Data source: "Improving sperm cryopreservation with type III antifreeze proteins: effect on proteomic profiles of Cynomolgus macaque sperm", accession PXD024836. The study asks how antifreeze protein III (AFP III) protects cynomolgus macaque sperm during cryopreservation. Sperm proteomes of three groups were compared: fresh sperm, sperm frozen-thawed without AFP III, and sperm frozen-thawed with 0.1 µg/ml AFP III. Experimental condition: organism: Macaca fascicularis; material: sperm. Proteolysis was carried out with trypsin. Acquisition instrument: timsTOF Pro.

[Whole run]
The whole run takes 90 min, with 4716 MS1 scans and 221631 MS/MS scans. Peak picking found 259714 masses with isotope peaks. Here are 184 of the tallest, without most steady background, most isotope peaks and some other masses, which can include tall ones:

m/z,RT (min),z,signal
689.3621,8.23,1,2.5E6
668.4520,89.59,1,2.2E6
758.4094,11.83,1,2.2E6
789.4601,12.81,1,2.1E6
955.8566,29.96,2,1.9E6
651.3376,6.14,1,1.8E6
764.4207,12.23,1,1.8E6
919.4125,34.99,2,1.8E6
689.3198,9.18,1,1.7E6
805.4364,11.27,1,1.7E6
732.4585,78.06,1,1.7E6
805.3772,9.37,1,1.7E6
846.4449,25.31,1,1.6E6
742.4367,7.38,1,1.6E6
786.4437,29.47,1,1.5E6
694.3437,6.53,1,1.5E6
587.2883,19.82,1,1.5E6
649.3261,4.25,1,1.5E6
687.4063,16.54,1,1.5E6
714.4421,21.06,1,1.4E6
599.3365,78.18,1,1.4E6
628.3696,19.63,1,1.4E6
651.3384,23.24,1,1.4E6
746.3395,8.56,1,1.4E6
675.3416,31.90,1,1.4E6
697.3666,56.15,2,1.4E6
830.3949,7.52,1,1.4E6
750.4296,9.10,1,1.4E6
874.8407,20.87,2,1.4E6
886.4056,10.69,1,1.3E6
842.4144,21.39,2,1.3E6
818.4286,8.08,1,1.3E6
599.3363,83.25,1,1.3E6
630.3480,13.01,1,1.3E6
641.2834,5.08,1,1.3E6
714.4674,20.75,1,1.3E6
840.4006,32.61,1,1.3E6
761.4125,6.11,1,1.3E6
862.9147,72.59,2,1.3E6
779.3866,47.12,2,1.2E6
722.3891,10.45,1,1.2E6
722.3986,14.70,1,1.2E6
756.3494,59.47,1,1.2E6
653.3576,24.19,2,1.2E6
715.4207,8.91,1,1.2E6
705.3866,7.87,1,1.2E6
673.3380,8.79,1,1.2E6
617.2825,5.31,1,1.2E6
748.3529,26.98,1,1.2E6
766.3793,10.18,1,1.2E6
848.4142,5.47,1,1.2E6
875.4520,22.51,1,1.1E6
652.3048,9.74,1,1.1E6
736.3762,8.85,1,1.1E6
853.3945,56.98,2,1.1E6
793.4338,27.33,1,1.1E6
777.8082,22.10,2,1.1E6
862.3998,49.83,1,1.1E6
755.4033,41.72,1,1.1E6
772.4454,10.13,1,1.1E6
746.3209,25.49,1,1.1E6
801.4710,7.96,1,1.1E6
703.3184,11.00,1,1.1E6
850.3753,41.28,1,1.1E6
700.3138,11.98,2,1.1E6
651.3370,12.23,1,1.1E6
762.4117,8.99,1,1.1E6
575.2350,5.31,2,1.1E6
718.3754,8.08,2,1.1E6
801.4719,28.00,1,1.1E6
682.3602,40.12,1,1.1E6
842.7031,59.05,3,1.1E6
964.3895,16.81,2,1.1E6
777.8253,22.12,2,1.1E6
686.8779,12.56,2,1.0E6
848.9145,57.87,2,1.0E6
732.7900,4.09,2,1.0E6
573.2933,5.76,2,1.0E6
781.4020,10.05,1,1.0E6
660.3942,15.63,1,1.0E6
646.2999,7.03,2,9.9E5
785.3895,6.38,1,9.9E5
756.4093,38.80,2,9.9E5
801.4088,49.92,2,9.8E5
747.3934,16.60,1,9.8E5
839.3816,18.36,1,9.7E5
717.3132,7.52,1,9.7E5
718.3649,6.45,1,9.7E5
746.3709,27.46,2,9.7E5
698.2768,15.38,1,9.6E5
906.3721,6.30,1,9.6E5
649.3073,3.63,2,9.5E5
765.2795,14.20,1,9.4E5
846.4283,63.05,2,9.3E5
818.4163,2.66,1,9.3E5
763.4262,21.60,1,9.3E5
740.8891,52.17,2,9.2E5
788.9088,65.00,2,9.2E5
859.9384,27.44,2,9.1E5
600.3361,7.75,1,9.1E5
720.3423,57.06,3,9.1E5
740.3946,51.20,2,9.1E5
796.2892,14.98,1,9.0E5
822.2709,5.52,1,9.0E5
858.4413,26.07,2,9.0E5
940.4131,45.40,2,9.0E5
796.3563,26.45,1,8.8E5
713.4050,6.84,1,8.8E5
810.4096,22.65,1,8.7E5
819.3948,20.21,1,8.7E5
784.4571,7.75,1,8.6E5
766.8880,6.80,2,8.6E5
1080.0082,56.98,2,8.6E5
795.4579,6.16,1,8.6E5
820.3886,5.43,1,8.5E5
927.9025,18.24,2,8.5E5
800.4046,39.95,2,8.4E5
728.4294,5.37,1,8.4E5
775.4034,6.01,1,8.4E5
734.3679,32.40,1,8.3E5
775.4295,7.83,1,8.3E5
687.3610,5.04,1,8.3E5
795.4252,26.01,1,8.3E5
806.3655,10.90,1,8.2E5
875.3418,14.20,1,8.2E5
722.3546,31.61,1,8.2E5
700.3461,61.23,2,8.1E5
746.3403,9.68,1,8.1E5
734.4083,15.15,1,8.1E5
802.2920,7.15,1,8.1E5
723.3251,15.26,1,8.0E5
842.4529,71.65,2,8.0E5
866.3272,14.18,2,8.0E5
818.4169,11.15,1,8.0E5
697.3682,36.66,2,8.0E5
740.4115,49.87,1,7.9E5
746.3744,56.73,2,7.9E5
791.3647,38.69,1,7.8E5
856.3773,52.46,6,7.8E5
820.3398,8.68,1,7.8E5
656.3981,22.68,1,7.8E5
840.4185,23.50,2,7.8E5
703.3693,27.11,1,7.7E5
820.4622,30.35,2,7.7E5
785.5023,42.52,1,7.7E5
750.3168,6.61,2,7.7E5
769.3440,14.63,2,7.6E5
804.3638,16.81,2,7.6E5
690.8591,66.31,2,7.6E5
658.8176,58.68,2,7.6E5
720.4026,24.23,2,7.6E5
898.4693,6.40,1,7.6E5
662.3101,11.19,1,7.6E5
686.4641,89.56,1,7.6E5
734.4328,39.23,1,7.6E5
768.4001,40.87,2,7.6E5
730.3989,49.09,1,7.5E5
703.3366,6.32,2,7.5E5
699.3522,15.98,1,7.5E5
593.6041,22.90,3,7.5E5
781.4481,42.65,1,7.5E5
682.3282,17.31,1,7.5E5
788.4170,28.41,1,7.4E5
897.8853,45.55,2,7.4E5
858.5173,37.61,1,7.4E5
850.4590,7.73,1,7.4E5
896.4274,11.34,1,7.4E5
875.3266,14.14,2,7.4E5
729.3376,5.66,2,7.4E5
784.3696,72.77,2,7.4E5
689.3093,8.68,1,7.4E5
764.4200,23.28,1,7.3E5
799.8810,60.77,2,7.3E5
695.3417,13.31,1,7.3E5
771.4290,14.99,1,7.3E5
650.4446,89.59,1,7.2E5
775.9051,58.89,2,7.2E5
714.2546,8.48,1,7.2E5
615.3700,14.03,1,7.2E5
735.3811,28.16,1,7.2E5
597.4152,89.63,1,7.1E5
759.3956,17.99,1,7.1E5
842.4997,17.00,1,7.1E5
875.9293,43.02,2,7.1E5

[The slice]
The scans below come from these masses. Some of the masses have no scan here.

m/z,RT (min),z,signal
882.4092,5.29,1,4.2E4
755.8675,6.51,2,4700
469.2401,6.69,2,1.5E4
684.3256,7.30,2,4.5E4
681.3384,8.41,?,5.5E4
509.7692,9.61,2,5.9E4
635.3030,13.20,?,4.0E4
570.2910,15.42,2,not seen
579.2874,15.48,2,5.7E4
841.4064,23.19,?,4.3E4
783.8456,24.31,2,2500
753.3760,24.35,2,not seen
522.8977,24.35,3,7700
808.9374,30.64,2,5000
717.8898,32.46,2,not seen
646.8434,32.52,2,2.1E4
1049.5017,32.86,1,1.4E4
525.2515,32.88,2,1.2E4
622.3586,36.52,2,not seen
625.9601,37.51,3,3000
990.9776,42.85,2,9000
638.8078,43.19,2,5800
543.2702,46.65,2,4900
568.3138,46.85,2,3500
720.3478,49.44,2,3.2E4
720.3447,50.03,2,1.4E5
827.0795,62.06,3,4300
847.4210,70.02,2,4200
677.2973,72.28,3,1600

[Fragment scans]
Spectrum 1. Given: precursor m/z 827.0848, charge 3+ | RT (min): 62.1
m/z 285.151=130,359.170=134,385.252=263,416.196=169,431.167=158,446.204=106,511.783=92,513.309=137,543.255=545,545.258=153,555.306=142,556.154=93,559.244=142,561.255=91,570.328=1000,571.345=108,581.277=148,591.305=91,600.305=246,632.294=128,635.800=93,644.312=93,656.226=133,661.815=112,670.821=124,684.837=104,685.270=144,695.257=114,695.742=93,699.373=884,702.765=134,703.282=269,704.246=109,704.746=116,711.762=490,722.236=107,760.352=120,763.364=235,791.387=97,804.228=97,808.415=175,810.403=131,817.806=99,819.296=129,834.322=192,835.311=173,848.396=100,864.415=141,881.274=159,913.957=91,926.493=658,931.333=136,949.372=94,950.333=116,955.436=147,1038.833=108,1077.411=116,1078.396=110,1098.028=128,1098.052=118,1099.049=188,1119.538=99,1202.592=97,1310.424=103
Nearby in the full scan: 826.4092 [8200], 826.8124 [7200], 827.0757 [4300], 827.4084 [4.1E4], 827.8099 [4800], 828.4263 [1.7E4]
Peak assignments:
m/z 385.252: y3
m/z 513.309: y5
m/z 570.328: y6
m/z 699.373: y7
m/z 926.493: y9
m/z 808.415: y16^2
m/z 1098.052: y21^2
m/z 285.151: b4
m/z 600.305: b7
m/z 763.364: b8
m/z 864.415: b9
m/z 1119.538: b12
m/z 810.403: y8-NH3
m/z 511.783: y10-NH3^2
m/z 1202.592: y24-H2O^2
Sequences that fit:
  GAGVPAFYTPTGYGTLVQEGGAPIR (probable, 90%)

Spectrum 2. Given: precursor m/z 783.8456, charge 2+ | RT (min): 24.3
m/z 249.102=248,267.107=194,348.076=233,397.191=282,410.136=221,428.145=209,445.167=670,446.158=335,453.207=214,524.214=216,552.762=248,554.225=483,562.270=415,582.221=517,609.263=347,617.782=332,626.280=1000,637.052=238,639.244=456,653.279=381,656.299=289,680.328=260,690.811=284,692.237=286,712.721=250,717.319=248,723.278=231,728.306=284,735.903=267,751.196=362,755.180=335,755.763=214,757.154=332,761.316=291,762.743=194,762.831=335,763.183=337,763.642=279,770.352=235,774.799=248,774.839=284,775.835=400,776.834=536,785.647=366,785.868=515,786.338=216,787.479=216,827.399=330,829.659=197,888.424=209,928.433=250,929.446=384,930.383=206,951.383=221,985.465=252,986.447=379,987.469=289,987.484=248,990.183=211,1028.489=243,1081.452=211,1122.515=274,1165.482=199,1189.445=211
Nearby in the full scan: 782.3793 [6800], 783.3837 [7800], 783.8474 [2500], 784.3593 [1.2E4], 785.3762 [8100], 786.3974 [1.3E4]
Peak assignments:
m/z 680.328: y5
m/z 827.399: y6
m/z 928.433: y7
m/z 985.465: y8
m/z 1122.515: y9
m/z 626.280: y10^2
m/z 690.811: y11^2
m/z 445.167: b3
m/z 582.221: b4
m/z 639.244: b5
m/z 552.762: y9-H2O^2
m/z 617.782: y10-NH3^2
m/z 554.225: a4
m/z 774.839: precursor-H2O^2
m/z 453.207: internal GTFF
Sequences that fit:
  WEEHGTFFETQR (confident, 99%)

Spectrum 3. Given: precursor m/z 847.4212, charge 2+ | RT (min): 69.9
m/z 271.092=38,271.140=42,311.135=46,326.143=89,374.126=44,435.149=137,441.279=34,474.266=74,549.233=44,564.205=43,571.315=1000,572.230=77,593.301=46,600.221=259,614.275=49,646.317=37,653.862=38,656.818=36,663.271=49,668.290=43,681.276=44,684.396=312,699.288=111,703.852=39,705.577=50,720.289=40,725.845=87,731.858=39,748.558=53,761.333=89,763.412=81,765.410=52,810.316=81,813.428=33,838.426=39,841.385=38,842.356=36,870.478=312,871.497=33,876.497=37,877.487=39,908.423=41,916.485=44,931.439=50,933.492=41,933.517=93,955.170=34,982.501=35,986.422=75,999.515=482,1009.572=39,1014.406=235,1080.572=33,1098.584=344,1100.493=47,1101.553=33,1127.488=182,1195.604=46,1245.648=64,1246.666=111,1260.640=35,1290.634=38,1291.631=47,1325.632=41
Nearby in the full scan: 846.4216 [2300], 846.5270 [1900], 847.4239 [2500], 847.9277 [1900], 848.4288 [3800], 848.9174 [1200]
Peak assignments:
m/z 593.301: y5
m/z 763.412: y7
m/z 876.497: y8
m/z 933.517: y9
m/z 1080.572: y10
m/z 1195.604: y11
m/z 271.140: b3
m/z 614.275: b6
m/z 761.333: b7
m/z 931.439: b9
m/z 1101.553: b11
m/z 916.485: y9-NH3
m/z 703.852: y13-NH3^2
m/z 731.858: y14-H2O^2
m/z 838.426: precursor-H2O^2
Sequences that fit:
  NVGVEDFGLGLLM[Oxidation]ASR (probable, 85%)

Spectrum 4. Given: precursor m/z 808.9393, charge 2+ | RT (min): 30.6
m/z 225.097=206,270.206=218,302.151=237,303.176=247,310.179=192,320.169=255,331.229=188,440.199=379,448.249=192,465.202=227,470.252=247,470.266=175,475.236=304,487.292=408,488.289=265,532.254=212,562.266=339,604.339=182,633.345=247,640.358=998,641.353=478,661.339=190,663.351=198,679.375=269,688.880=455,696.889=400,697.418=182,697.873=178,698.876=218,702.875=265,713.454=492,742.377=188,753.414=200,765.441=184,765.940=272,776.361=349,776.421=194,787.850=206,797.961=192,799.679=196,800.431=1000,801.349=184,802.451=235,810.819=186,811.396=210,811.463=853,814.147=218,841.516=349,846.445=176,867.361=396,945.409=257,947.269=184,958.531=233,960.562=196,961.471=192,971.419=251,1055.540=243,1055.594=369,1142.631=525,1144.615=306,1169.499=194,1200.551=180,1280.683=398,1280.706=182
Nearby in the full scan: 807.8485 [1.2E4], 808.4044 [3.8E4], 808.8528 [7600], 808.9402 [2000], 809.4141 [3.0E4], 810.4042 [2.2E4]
Peak assignments:
m/z 303.176: y2
m/z 487.292: y4
m/z 713.454: y6
m/z 841.516: y7
m/z 1055.594: y9
m/z 1142.631: y10
m/z 640.358: y11^2
m/z 696.889: y12^2
m/z 765.441: y13^2
m/z 225.097: b2
m/z 475.236: b4
m/z 562.266: b5
m/z 661.339: b6
m/z 776.361: b7
m/z 470.266: y4-NH3
m/z 320.169: b3-H2O
m/z 310.179: a3
m/z 800.431: precursor-NH3^2
m/z 470.252: internal DQLL
m/z 765.940: y13^2+i
Sequences that fit:
  SHLHSVDQLLALQR (confident, 99%)

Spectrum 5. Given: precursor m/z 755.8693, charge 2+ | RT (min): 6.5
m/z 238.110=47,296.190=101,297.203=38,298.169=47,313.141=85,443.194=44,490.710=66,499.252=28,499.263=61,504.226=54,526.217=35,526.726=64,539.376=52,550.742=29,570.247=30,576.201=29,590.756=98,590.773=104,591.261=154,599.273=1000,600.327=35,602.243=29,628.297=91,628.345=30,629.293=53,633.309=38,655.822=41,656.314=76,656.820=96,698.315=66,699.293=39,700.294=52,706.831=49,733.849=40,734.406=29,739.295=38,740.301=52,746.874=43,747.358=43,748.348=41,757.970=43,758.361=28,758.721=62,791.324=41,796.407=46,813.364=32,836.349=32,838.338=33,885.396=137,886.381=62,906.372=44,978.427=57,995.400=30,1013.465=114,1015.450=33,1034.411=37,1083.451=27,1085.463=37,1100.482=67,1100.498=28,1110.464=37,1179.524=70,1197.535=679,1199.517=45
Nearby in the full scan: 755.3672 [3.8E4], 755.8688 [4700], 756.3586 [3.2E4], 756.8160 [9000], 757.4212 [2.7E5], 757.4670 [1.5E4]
Peak assignments:
m/z 499.263: y4
m/z 628.297: y5
m/z 885.396: y7
m/z 443.194: y7^2
m/z 1013.465: y8
m/z 1100.498: y9
m/z 550.742: y9^2
m/z 1197.535: y10
m/z 599.273: y10^2
m/z 655.822: y11^2
m/z 1083.451: y9-NH3
m/z 1179.524: y10-H2O
m/z 590.773: y10-NH3^2
m/z 296.190: b3-H2O
m/z 746.874: precursor-H2O^2
m/z 747.358: precursor-NH3^2
m/z 570.247: internal PSQEQ
Sequences that fit:
  VTIPSQEQEHSQK (confident, 99%)

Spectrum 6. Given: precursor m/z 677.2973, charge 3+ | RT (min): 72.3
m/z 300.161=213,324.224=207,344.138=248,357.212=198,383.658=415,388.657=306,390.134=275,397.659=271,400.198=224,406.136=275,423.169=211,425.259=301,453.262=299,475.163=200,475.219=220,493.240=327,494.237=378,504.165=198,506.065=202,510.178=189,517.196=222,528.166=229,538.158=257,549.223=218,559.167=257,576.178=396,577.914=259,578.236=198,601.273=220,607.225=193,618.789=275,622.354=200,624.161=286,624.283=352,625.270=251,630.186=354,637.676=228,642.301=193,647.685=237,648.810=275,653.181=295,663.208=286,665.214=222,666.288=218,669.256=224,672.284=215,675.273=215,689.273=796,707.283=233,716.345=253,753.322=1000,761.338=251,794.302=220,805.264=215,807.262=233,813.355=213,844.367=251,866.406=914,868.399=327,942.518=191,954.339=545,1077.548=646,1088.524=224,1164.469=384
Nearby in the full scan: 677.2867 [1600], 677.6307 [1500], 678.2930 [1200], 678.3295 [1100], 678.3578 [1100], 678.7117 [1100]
Peak assignments:
m/z 493.240: y4
m/z 624.283: y5
m/z 753.322: y6
m/z 866.406: y7
m/z 618.789: y10^2
m/z 344.138: b3
m/z 578.236: b5
m/z 707.283: b6
m/z 954.339: b8
m/z 1164.469: b10
m/z 761.338: y13-H2O^2
m/z 689.273: b6-H2O
m/z 324.224: internal PLL
Sequences that fit:
  IDDFSESC[Carbamidomethyl]PLLEMMTNK (confident, 99%)

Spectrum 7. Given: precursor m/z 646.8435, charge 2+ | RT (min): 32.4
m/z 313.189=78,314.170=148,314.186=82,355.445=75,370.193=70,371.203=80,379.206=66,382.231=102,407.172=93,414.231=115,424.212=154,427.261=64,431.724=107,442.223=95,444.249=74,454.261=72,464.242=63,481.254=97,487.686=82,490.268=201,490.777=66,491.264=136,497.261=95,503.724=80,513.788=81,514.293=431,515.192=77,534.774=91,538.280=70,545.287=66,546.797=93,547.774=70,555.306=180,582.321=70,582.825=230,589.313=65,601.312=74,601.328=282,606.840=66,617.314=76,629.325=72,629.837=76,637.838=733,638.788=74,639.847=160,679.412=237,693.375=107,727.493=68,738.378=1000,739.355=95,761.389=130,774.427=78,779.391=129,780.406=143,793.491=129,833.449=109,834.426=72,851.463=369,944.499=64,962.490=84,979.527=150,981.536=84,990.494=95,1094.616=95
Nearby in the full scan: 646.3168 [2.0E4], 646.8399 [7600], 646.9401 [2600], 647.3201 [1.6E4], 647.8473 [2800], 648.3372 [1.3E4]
Peak assignments:
m/z 514.293: y4
m/z 601.328: y5
m/z 738.378: y6
m/z 851.463: y7
m/z 979.527: y8
m/z 490.268: y8^2
m/z 546.797: y9^2
m/z 582.321: y10^2
m/z 314.170: b3
m/z 442.223: b4
m/z 555.306: b5
m/z 779.391: b7
m/z 497.261: y4-NH3
m/z 833.449: y7-H2O
m/z 834.426: y7-NH3
m/z 962.490: y8-NH3
m/z 481.254: y8-H2O^2
m/z 424.212: b4-H2O
m/z 538.280: b5-NH3
m/z 761.389: b7-H2O
m/z 414.231: a4
m/z 637.838: precursor-H2O^2
m/z 379.206: internal QLH
Sequences that fit:
  EALQLHSPIER (confident, 99%)

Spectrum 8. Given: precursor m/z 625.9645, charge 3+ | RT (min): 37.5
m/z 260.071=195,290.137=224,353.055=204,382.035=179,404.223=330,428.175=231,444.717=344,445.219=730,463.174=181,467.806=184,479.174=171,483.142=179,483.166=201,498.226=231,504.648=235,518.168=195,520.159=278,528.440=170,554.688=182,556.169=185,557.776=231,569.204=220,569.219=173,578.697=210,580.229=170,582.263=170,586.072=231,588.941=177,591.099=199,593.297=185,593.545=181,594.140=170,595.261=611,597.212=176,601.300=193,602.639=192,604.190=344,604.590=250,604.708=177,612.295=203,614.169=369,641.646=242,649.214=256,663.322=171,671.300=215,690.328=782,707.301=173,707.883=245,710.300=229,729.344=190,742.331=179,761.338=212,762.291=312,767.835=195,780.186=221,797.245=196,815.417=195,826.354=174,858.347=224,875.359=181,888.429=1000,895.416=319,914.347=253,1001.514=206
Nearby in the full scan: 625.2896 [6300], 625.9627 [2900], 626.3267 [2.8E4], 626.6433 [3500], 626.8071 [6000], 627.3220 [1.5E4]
Peak assignments:
m/z 690.328: y5
m/z 888.429: y7
m/z 444.717: y7^2
m/z 1001.514: y8
m/z 858.347: b7-NH3
Sequences that fit:
  LLEM[Oxidation]NEELPTHMQFK (possible, 60%)

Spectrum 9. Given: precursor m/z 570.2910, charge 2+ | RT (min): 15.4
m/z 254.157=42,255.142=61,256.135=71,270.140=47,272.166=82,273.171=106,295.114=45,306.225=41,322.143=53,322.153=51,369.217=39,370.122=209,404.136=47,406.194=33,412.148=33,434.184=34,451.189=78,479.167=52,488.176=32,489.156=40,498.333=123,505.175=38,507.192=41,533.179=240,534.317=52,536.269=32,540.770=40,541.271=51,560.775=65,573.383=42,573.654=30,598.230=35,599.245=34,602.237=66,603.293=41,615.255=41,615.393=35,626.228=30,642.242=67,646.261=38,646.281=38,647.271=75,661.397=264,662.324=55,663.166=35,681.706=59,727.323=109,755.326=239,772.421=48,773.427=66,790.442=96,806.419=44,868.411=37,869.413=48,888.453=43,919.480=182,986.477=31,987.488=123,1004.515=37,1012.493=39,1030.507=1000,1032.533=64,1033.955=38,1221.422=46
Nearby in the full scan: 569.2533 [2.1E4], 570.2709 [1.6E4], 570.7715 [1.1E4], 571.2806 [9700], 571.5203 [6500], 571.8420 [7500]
Peak assignments:
m/z 272.166: y2
m/z 498.333: y4
m/z 661.397: y5
m/z 790.442: y6
m/z 919.480: y7
m/z 642.242: b5
m/z 755.326: b6
m/z 868.411: b7
m/z 254.157: y2-H2O
m/z 255.142: y2-NH3
m/z 772.421: y6-H2O
m/z 322.153: a3
m/z 406.194: internal EYL
Sequences that fit:
  HT[Dehydrated]EEYLLPR (probable, 85%)

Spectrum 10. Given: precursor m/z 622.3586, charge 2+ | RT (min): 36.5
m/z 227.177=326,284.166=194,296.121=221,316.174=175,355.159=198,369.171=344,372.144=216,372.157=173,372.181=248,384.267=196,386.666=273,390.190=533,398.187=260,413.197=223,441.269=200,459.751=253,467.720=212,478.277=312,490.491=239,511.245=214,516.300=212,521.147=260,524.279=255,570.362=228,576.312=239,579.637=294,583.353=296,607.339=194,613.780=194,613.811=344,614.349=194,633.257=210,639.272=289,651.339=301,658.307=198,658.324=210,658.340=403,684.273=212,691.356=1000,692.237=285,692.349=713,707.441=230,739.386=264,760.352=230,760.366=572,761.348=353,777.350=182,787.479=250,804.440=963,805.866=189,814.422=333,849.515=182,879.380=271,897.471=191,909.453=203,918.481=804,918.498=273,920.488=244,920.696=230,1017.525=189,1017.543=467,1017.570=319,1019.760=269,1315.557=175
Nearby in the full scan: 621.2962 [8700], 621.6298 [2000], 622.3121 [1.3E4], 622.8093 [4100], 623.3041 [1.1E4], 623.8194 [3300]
Peak assignments:
m/z 691.356: y6
m/z 804.440: y7
m/z 918.481: y8
m/z 459.751: y8^2
m/z 1017.570: y9
m/z 227.177: b2
m/z 372.181: y3-H2O
Sequences that fit:
  ILVNLTTVENK (probable, 90%)

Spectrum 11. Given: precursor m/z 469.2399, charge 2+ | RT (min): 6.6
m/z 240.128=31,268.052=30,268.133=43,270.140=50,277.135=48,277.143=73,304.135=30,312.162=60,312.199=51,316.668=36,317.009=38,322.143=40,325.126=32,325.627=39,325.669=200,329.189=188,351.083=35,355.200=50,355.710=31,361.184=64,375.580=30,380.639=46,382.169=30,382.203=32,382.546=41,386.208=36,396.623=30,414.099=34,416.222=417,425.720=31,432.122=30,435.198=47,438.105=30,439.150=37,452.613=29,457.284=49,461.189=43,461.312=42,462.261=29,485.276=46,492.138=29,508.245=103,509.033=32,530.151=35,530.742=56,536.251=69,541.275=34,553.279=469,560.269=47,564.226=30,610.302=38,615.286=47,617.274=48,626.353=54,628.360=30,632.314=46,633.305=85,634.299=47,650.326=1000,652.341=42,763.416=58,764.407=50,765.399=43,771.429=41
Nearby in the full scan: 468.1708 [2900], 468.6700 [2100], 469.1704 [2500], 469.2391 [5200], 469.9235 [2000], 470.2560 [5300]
Peak assignments:
m/z 329.189: y3
m/z 416.222: y4
m/z 553.279: y5
m/z 277.143: y5^2
m/z 650.326: y6
m/z 325.669: y6^2
m/z 763.416: y7
m/z 312.162: y3-NH3
m/z 536.251: y5-NH3
m/z 633.305: y6-NH3
m/z 270.140: b3-H2O
Sequences that fit:
  SSLPHSPGR (confident, 99%)

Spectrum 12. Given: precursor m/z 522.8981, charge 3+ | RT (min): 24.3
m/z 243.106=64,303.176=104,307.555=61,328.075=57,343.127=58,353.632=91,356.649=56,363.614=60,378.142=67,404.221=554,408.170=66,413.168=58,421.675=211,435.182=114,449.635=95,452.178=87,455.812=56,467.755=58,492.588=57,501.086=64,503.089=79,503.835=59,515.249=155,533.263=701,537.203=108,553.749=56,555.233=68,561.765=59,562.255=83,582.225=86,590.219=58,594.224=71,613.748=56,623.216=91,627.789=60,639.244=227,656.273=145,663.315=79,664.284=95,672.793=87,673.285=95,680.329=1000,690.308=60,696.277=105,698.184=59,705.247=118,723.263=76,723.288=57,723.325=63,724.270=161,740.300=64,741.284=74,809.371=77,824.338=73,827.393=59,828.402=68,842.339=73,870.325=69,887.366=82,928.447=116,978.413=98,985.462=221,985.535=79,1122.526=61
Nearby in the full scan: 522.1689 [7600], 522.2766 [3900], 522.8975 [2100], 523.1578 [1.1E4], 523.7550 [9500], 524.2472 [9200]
Same neutral mass as scan 2, in a different charge state and at about the same time. Shared peaks include scan 2's b4, b5, y5, y6, y7, y8 and y9.
Peak assignments:
m/z 303.176: y2
m/z 404.221: y3
m/z 533.263: y4
m/z 680.329: y5
m/z 827.393: y6
m/z 928.447: y7
m/z 985.462: y8
m/z 1122.526: y9
m/z 561.765: y9^2
m/z 582.225: b4
m/z 639.244: b5
m/z 740.300: b6
m/z 887.366: b7
m/z 515.249: y4-H2O
m/z 663.315: y5-NH3
m/z 809.371: y6-H2O
m/z 435.182: b7-H2O^2
Sequences that fit:
  WEEHGTFFETQR (confident, 99%)

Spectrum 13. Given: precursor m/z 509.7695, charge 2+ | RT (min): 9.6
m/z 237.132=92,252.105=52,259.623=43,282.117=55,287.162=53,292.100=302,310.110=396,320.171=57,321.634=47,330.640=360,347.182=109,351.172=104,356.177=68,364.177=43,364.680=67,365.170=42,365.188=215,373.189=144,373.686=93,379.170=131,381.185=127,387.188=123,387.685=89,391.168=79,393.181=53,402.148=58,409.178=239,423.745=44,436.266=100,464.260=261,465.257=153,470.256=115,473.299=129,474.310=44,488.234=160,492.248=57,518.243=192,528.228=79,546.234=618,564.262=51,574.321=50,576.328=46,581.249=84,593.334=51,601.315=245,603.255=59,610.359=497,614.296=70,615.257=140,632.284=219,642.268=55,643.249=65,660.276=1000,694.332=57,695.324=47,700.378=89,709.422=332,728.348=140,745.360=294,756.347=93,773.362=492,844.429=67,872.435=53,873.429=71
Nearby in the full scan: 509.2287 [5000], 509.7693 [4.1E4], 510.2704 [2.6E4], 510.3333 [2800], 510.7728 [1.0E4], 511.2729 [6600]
Peak assignments:
m/z 473.299: y4
m/z 610.359: y5
m/z 709.422: y6
m/z 423.745: y7^2
m/z 310.110: b3
m/z 409.178: b4
m/z 546.234: b5
m/z 660.276: b6
m/z 330.640: b6^2
m/z 773.362: b7
m/z 593.334: y5-NH3
m/z 292.100: b3-H2O
m/z 391.168: b4-H2O
m/z 528.228: b5-H2O
m/z 642.268: b6-H2O
m/z 643.249: b6-NH3
m/z 321.634: b6-H2O^2
m/z 282.117: a3
m/z 381.185: a4
m/z 518.243: a5
m/z 632.284: a6
m/z 745.360: a7
m/z 237.132: internal HV
m/z 252.105: internal HN
m/z 351.172: internal VHN
m/z 365.188: internal HNL
Sequences that fit:
  GDHVHNLVK (confident, 99%)

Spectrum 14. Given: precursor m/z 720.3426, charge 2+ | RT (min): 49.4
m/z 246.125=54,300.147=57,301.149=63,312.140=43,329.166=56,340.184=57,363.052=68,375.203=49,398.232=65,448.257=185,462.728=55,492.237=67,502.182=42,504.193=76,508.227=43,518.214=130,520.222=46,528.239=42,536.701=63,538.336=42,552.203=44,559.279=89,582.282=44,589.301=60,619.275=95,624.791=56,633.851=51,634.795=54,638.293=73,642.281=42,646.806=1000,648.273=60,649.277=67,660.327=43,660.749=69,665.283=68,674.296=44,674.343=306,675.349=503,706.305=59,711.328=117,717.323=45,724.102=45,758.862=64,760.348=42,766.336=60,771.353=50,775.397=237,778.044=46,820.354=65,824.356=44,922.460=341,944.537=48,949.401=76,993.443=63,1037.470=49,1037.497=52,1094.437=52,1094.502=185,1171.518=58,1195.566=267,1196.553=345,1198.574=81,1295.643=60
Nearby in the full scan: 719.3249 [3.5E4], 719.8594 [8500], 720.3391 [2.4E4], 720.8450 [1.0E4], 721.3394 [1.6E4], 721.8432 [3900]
Peak assignments:
m/z 448.257: y4
m/z 674.343: y6
m/z 775.397: y7
m/z 922.460: y8
m/z 1037.497: y9
m/z 1094.502: y10
m/z 1195.566: y11
m/z 646.806: y12^2
m/z 518.214: b5
m/z 665.283: b6
m/z 766.336: b7
m/z 559.279: y5-H2O
m/z 329.166: y6-NH3^2
m/z 638.293: y12-NH3^2
m/z 711.328: precursor-H2O^2
m/z 340.184: internal PEI
Sequences that fit:
  FPTGDFTPEIGMK (confident, 99%)

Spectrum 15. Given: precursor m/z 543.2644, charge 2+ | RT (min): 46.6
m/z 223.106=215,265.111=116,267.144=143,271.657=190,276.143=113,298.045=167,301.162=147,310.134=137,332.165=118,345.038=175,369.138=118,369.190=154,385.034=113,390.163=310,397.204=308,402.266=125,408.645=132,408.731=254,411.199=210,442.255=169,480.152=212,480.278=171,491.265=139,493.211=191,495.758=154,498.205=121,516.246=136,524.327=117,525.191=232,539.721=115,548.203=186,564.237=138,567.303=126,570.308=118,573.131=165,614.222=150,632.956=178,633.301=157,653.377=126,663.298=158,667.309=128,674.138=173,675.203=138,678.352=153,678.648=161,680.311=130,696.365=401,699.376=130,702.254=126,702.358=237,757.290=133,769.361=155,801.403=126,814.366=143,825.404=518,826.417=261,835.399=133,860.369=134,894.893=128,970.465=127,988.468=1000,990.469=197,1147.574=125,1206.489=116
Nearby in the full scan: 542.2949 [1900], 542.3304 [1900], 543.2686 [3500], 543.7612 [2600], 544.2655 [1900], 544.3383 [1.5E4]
Peak assignments:
m/z 397.204: y3
m/z 696.365: y5
m/z 825.404: y6
m/z 988.468: y7
m/z 390.163: b3
m/z 678.352: y5-H2O
m/z 970.465: y7-H2O
Sequences that fit:
  PYEWISYK (possible, 50%)
  PYEWLSYK (possible, 50%)

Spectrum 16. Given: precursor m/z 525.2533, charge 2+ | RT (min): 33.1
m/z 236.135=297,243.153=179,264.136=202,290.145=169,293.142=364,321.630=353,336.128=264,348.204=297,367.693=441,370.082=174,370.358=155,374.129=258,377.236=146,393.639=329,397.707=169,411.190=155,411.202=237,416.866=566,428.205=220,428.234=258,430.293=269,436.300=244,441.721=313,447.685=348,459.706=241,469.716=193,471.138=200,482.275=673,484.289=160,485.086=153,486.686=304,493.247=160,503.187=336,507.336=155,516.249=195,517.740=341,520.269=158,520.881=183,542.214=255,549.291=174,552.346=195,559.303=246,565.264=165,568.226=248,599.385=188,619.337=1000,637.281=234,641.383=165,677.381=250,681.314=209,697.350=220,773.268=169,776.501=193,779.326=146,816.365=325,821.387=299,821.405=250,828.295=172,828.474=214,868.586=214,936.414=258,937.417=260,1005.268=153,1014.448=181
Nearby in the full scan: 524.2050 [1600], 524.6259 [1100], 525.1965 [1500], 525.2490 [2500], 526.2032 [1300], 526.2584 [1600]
Peak assignments:
m/z 482.275: y4
m/z 619.337: y5
m/z 367.693: y6^2
m/z 821.405: y7
m/z 411.202: y7^2
m/z 936.414: y8
m/z 568.226: b5
m/z 681.314: b6
m/z 459.706: y8-H2O^2
m/z 516.249: precursor-H2O^2
m/z 937.417: y8+i
Sequences that fit:
  IDSDHLGHR (confident, 99%)

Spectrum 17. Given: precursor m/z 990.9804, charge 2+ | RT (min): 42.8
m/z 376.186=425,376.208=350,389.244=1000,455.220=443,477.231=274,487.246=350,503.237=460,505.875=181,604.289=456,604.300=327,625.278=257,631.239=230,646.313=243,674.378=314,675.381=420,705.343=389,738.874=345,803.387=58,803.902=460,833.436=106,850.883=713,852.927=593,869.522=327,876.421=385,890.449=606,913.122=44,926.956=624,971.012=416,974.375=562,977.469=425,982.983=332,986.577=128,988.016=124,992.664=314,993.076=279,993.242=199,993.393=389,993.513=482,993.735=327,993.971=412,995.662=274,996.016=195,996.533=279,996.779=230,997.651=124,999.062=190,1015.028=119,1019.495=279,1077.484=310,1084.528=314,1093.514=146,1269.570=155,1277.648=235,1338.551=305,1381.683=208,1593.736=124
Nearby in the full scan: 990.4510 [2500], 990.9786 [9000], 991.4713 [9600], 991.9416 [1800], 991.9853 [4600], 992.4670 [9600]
Peak assignments:
m/z 389.244: y3
m/z 674.378: y6
m/z 890.449: y8
m/z 1019.495: y9
m/z 738.874: y13^2
m/z 803.387: y14^2
m/z 852.927: y15^2
m/z 376.186: b3
m/z 604.300: b5
m/z 705.343: b6
m/z 833.436: b7
m/z 487.246: y4-NH3
Sequences that fit:
  FEVEVTKEESEAVDTLR (confident, 99%)

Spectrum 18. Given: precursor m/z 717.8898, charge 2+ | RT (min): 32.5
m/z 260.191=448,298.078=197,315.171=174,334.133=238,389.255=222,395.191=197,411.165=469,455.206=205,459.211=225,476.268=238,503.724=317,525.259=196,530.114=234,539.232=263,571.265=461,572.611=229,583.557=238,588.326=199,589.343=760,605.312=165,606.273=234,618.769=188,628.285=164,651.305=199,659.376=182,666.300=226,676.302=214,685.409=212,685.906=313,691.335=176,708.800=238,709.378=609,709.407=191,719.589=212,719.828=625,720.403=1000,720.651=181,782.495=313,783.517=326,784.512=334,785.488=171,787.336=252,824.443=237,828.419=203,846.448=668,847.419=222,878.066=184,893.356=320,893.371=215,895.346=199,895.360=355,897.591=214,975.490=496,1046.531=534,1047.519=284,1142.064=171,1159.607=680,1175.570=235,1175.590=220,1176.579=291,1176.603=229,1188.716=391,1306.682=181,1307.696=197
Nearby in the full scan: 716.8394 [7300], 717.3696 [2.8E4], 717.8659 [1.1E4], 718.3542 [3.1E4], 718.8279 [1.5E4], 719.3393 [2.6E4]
Peak assignments:
m/z 260.191: y2
m/z 476.268: y4
m/z 975.490: y8
m/z 1046.531: y9
m/z 1159.607: y10
m/z 1306.682: y11
m/z 389.255: b3
m/z 589.343: b5
m/z 846.448: b7
m/z 1175.590: b10
m/z 828.419: b7-H2O
m/z 709.378: precursor-NH3^2
m/z 1176.603: b10+i
m/z 1307.696: y11+i
Sequences that fit:
  KFLAEQEITDLK (confident, 99%)

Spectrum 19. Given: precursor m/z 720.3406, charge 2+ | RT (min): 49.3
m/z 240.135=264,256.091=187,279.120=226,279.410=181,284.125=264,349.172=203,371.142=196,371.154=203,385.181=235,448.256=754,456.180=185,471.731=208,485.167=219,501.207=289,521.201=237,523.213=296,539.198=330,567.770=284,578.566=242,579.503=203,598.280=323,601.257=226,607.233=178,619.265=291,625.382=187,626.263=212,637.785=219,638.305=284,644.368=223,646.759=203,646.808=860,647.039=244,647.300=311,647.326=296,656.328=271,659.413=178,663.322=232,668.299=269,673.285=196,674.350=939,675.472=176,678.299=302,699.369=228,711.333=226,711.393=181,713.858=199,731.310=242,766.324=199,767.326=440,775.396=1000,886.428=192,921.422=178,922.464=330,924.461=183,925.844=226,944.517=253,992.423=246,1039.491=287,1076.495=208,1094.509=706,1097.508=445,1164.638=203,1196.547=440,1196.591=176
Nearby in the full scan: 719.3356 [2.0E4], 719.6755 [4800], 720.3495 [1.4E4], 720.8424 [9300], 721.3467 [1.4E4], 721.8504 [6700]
Same precursor as scan 14 and at about the same time. The peaks in common include scan 14's y4, y6, y7, y8, y10 and y12^2.
Peak assignments:
m/z 448.256: y4
m/z 674.350: y6
m/z 775.396: y7
m/z 922.464: y8
m/z 1094.509: y10
m/z 598.280: y11^2
m/z 646.808: y12^2
m/z 992.423: b9
m/z 1076.495: y10-H2O
m/z 385.181: b4-H2O
m/z 711.333: precursor-H2O^2
m/z 371.154: internal PTGD
m/z 619.265: internal PTGDFT
Sequences that fit:
  FPTGDFTPEIGMK (confident, 99%)

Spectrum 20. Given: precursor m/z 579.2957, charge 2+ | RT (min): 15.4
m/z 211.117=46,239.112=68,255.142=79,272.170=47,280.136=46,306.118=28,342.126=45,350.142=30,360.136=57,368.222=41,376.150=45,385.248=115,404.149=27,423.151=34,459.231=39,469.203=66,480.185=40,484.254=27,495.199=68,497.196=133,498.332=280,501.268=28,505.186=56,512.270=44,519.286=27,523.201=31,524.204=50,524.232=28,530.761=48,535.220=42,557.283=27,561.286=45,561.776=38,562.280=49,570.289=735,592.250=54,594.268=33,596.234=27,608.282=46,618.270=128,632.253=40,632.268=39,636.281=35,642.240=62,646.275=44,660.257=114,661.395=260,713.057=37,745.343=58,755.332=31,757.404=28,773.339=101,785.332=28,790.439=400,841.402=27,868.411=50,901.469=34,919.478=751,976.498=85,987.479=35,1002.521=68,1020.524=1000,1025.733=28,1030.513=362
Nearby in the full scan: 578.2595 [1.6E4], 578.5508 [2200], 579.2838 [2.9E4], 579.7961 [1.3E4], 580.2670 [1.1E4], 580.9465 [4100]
Against scan 9, this peptide measures about 18.01 Da heavier. The peaks in common include that scan's y2, y4, y5, y6 and y7. Shifted by that mass: that scan's b5 to 660.257, b6 to 773.339.
Peak assignments:
m/z 272.170: y2
m/z 385.248: y3
m/z 498.332: y4
m/z 661.395: y5
m/z 790.439: y6
m/z 919.478: y7
m/z 1020.524: y8
m/z 239.112: b2
m/z 497.196: b4
m/z 660.257: b5
m/z 773.339: b6
m/z 255.142: y2-NH3
m/z 368.222: y3-NH3
m/z 901.469: y7-H2O
m/z 1002.521: y8-H2O
m/z 350.142: b3-H2O
m/z 642.240: b5-H2O
m/z 755.332: b6-H2O
m/z 868.411: b7-H2O
m/z 211.117: a2
m/z 469.203: a4
m/z 745.343: a6
m/z 570.289: precursor-H2O^2
m/z 342.126: internal TEE-H2O
m/z 360.136: internal TEE
m/z 523.201: internal TEEY
Sequences that fit:
  HTEEYLLPR (confident, 99%)

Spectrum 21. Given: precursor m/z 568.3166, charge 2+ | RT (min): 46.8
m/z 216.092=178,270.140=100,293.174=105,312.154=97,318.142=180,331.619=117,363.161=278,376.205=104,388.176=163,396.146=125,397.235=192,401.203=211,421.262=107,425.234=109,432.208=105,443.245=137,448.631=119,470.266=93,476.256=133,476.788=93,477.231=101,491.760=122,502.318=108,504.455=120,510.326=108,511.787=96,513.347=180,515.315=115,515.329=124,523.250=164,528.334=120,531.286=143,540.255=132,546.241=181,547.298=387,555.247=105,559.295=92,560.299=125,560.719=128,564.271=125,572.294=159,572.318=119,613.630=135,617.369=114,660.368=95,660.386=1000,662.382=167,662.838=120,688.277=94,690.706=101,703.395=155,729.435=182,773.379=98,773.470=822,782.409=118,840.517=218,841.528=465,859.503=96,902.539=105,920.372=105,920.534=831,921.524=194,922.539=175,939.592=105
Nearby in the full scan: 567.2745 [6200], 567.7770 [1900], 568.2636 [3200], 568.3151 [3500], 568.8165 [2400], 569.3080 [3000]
Peak assignments:
m/z 547.298: y5
m/z 660.386: y6
m/z 773.470: y7
m/z 920.534: y8
m/z 216.092: b2
m/z 363.161: b3
m/z 476.256: b4
m/z 902.539: y8-H2O
m/z 572.294: b5-NH3
m/z 443.245: internal LIDT
Sequences that fit:
  TNFLIDTIAK (probable, 90%)

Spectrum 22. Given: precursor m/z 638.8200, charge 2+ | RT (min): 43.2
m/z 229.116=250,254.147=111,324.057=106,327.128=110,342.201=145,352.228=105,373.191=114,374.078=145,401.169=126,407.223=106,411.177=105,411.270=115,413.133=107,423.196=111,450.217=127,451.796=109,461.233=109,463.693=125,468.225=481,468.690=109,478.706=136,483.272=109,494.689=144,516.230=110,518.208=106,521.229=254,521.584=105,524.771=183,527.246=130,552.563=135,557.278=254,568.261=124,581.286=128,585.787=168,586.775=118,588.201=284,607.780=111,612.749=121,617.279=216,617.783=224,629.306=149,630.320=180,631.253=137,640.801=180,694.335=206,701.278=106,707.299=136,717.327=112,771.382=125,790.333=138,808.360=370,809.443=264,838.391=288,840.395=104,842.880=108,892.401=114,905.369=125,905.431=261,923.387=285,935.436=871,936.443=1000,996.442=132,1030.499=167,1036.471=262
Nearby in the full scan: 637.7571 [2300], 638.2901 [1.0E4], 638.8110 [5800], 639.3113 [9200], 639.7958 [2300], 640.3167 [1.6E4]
Peak assignments:
m/z 557.278: y4
m/z 694.335: y5
m/z 838.391: y7
m/z 935.436: y8
m/z 468.225: y8^2
m/z 524.771: y9^2
m/z 229.116: b2
m/z 342.201: b3
m/z 1030.499: y9-H2O
m/z 630.320: precursor-NH3^2
m/z 411.177: internal HLC[Carbamidomethyl]
m/z 629.306: internal PSGHHL
m/z 936.443: y8+i
Sequences that fit:
  VELPSGHHLC[Carbamidomethyl]K (confident, 99%)

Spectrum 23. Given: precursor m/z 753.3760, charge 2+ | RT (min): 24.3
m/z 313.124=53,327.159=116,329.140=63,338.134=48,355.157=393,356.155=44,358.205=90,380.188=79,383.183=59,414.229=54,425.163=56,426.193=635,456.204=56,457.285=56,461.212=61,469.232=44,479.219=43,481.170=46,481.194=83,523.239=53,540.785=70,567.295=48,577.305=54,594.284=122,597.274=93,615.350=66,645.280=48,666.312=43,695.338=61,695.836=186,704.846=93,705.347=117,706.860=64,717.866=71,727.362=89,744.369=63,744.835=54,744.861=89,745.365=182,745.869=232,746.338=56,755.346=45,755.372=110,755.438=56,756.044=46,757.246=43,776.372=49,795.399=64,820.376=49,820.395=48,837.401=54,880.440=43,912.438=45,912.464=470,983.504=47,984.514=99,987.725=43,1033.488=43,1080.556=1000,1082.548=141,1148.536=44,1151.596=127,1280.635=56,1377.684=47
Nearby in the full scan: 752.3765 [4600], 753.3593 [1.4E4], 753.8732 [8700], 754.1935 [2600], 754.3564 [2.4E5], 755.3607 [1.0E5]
Peak assignments:
m/z 912.464: y8
m/z 983.504: y9
m/z 1080.556: y10
m/z 540.785: y10^2
m/z 1151.596: y11
m/z 355.157: b4
m/z 426.193: b5
m/z 594.284: b7
m/z 695.338: b8
m/z 567.295: y11-H2O^2
m/z 744.369: precursor-H2O^2
m/z 744.861: precursor-NH3^2
Sequences that fit:
  DPAAAPATGNRNTHL (possible, 55%)

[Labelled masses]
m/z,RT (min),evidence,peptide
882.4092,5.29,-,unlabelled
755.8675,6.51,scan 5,VTIPSQEQEHSQK
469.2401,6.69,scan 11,SSLPHSPGR
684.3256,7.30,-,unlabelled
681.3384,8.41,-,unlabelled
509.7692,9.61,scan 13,GDHVHNLVK
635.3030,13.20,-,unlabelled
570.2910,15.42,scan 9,HT[Dehydrated]EEYLLPR
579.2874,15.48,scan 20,HTEEYLLPR
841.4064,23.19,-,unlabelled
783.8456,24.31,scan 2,WEEHGTFFETQR
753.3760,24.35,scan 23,DPAAAPATGNRNTHL (uncertain)
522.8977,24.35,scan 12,WEEHGTFFETQR
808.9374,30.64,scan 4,SHLHSVDQLLALQR
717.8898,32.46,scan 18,KFLAEQEITDLK
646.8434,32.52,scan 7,EALQLHSPIER
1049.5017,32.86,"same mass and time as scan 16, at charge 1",IDSDHLGHR
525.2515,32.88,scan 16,IDSDHLGHR
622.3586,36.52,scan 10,ILVNLTTVENK
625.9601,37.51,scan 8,LLEM[Oxidation]NEELPTHMQFK (uncertain)
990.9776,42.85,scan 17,FEVEVTKEESEAVDTLR
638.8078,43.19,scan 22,VELPSGHHLC[Carbamidomethyl]K
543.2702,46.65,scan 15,PYEWISYK (I or L uncertain)
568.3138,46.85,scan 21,TNFLIDTIAK
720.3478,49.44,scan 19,FPTGDFTPEIGMK
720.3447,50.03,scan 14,FPTGDFTPEIGMK
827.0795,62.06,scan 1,GAGVPAFYTPTGYGTLVQEGGAPIR
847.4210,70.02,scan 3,NVGVEDFGLGLLM[Oxidation]ASR
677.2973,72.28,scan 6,IDDFSESC[Carbamidomethyl]PLLEMMTNK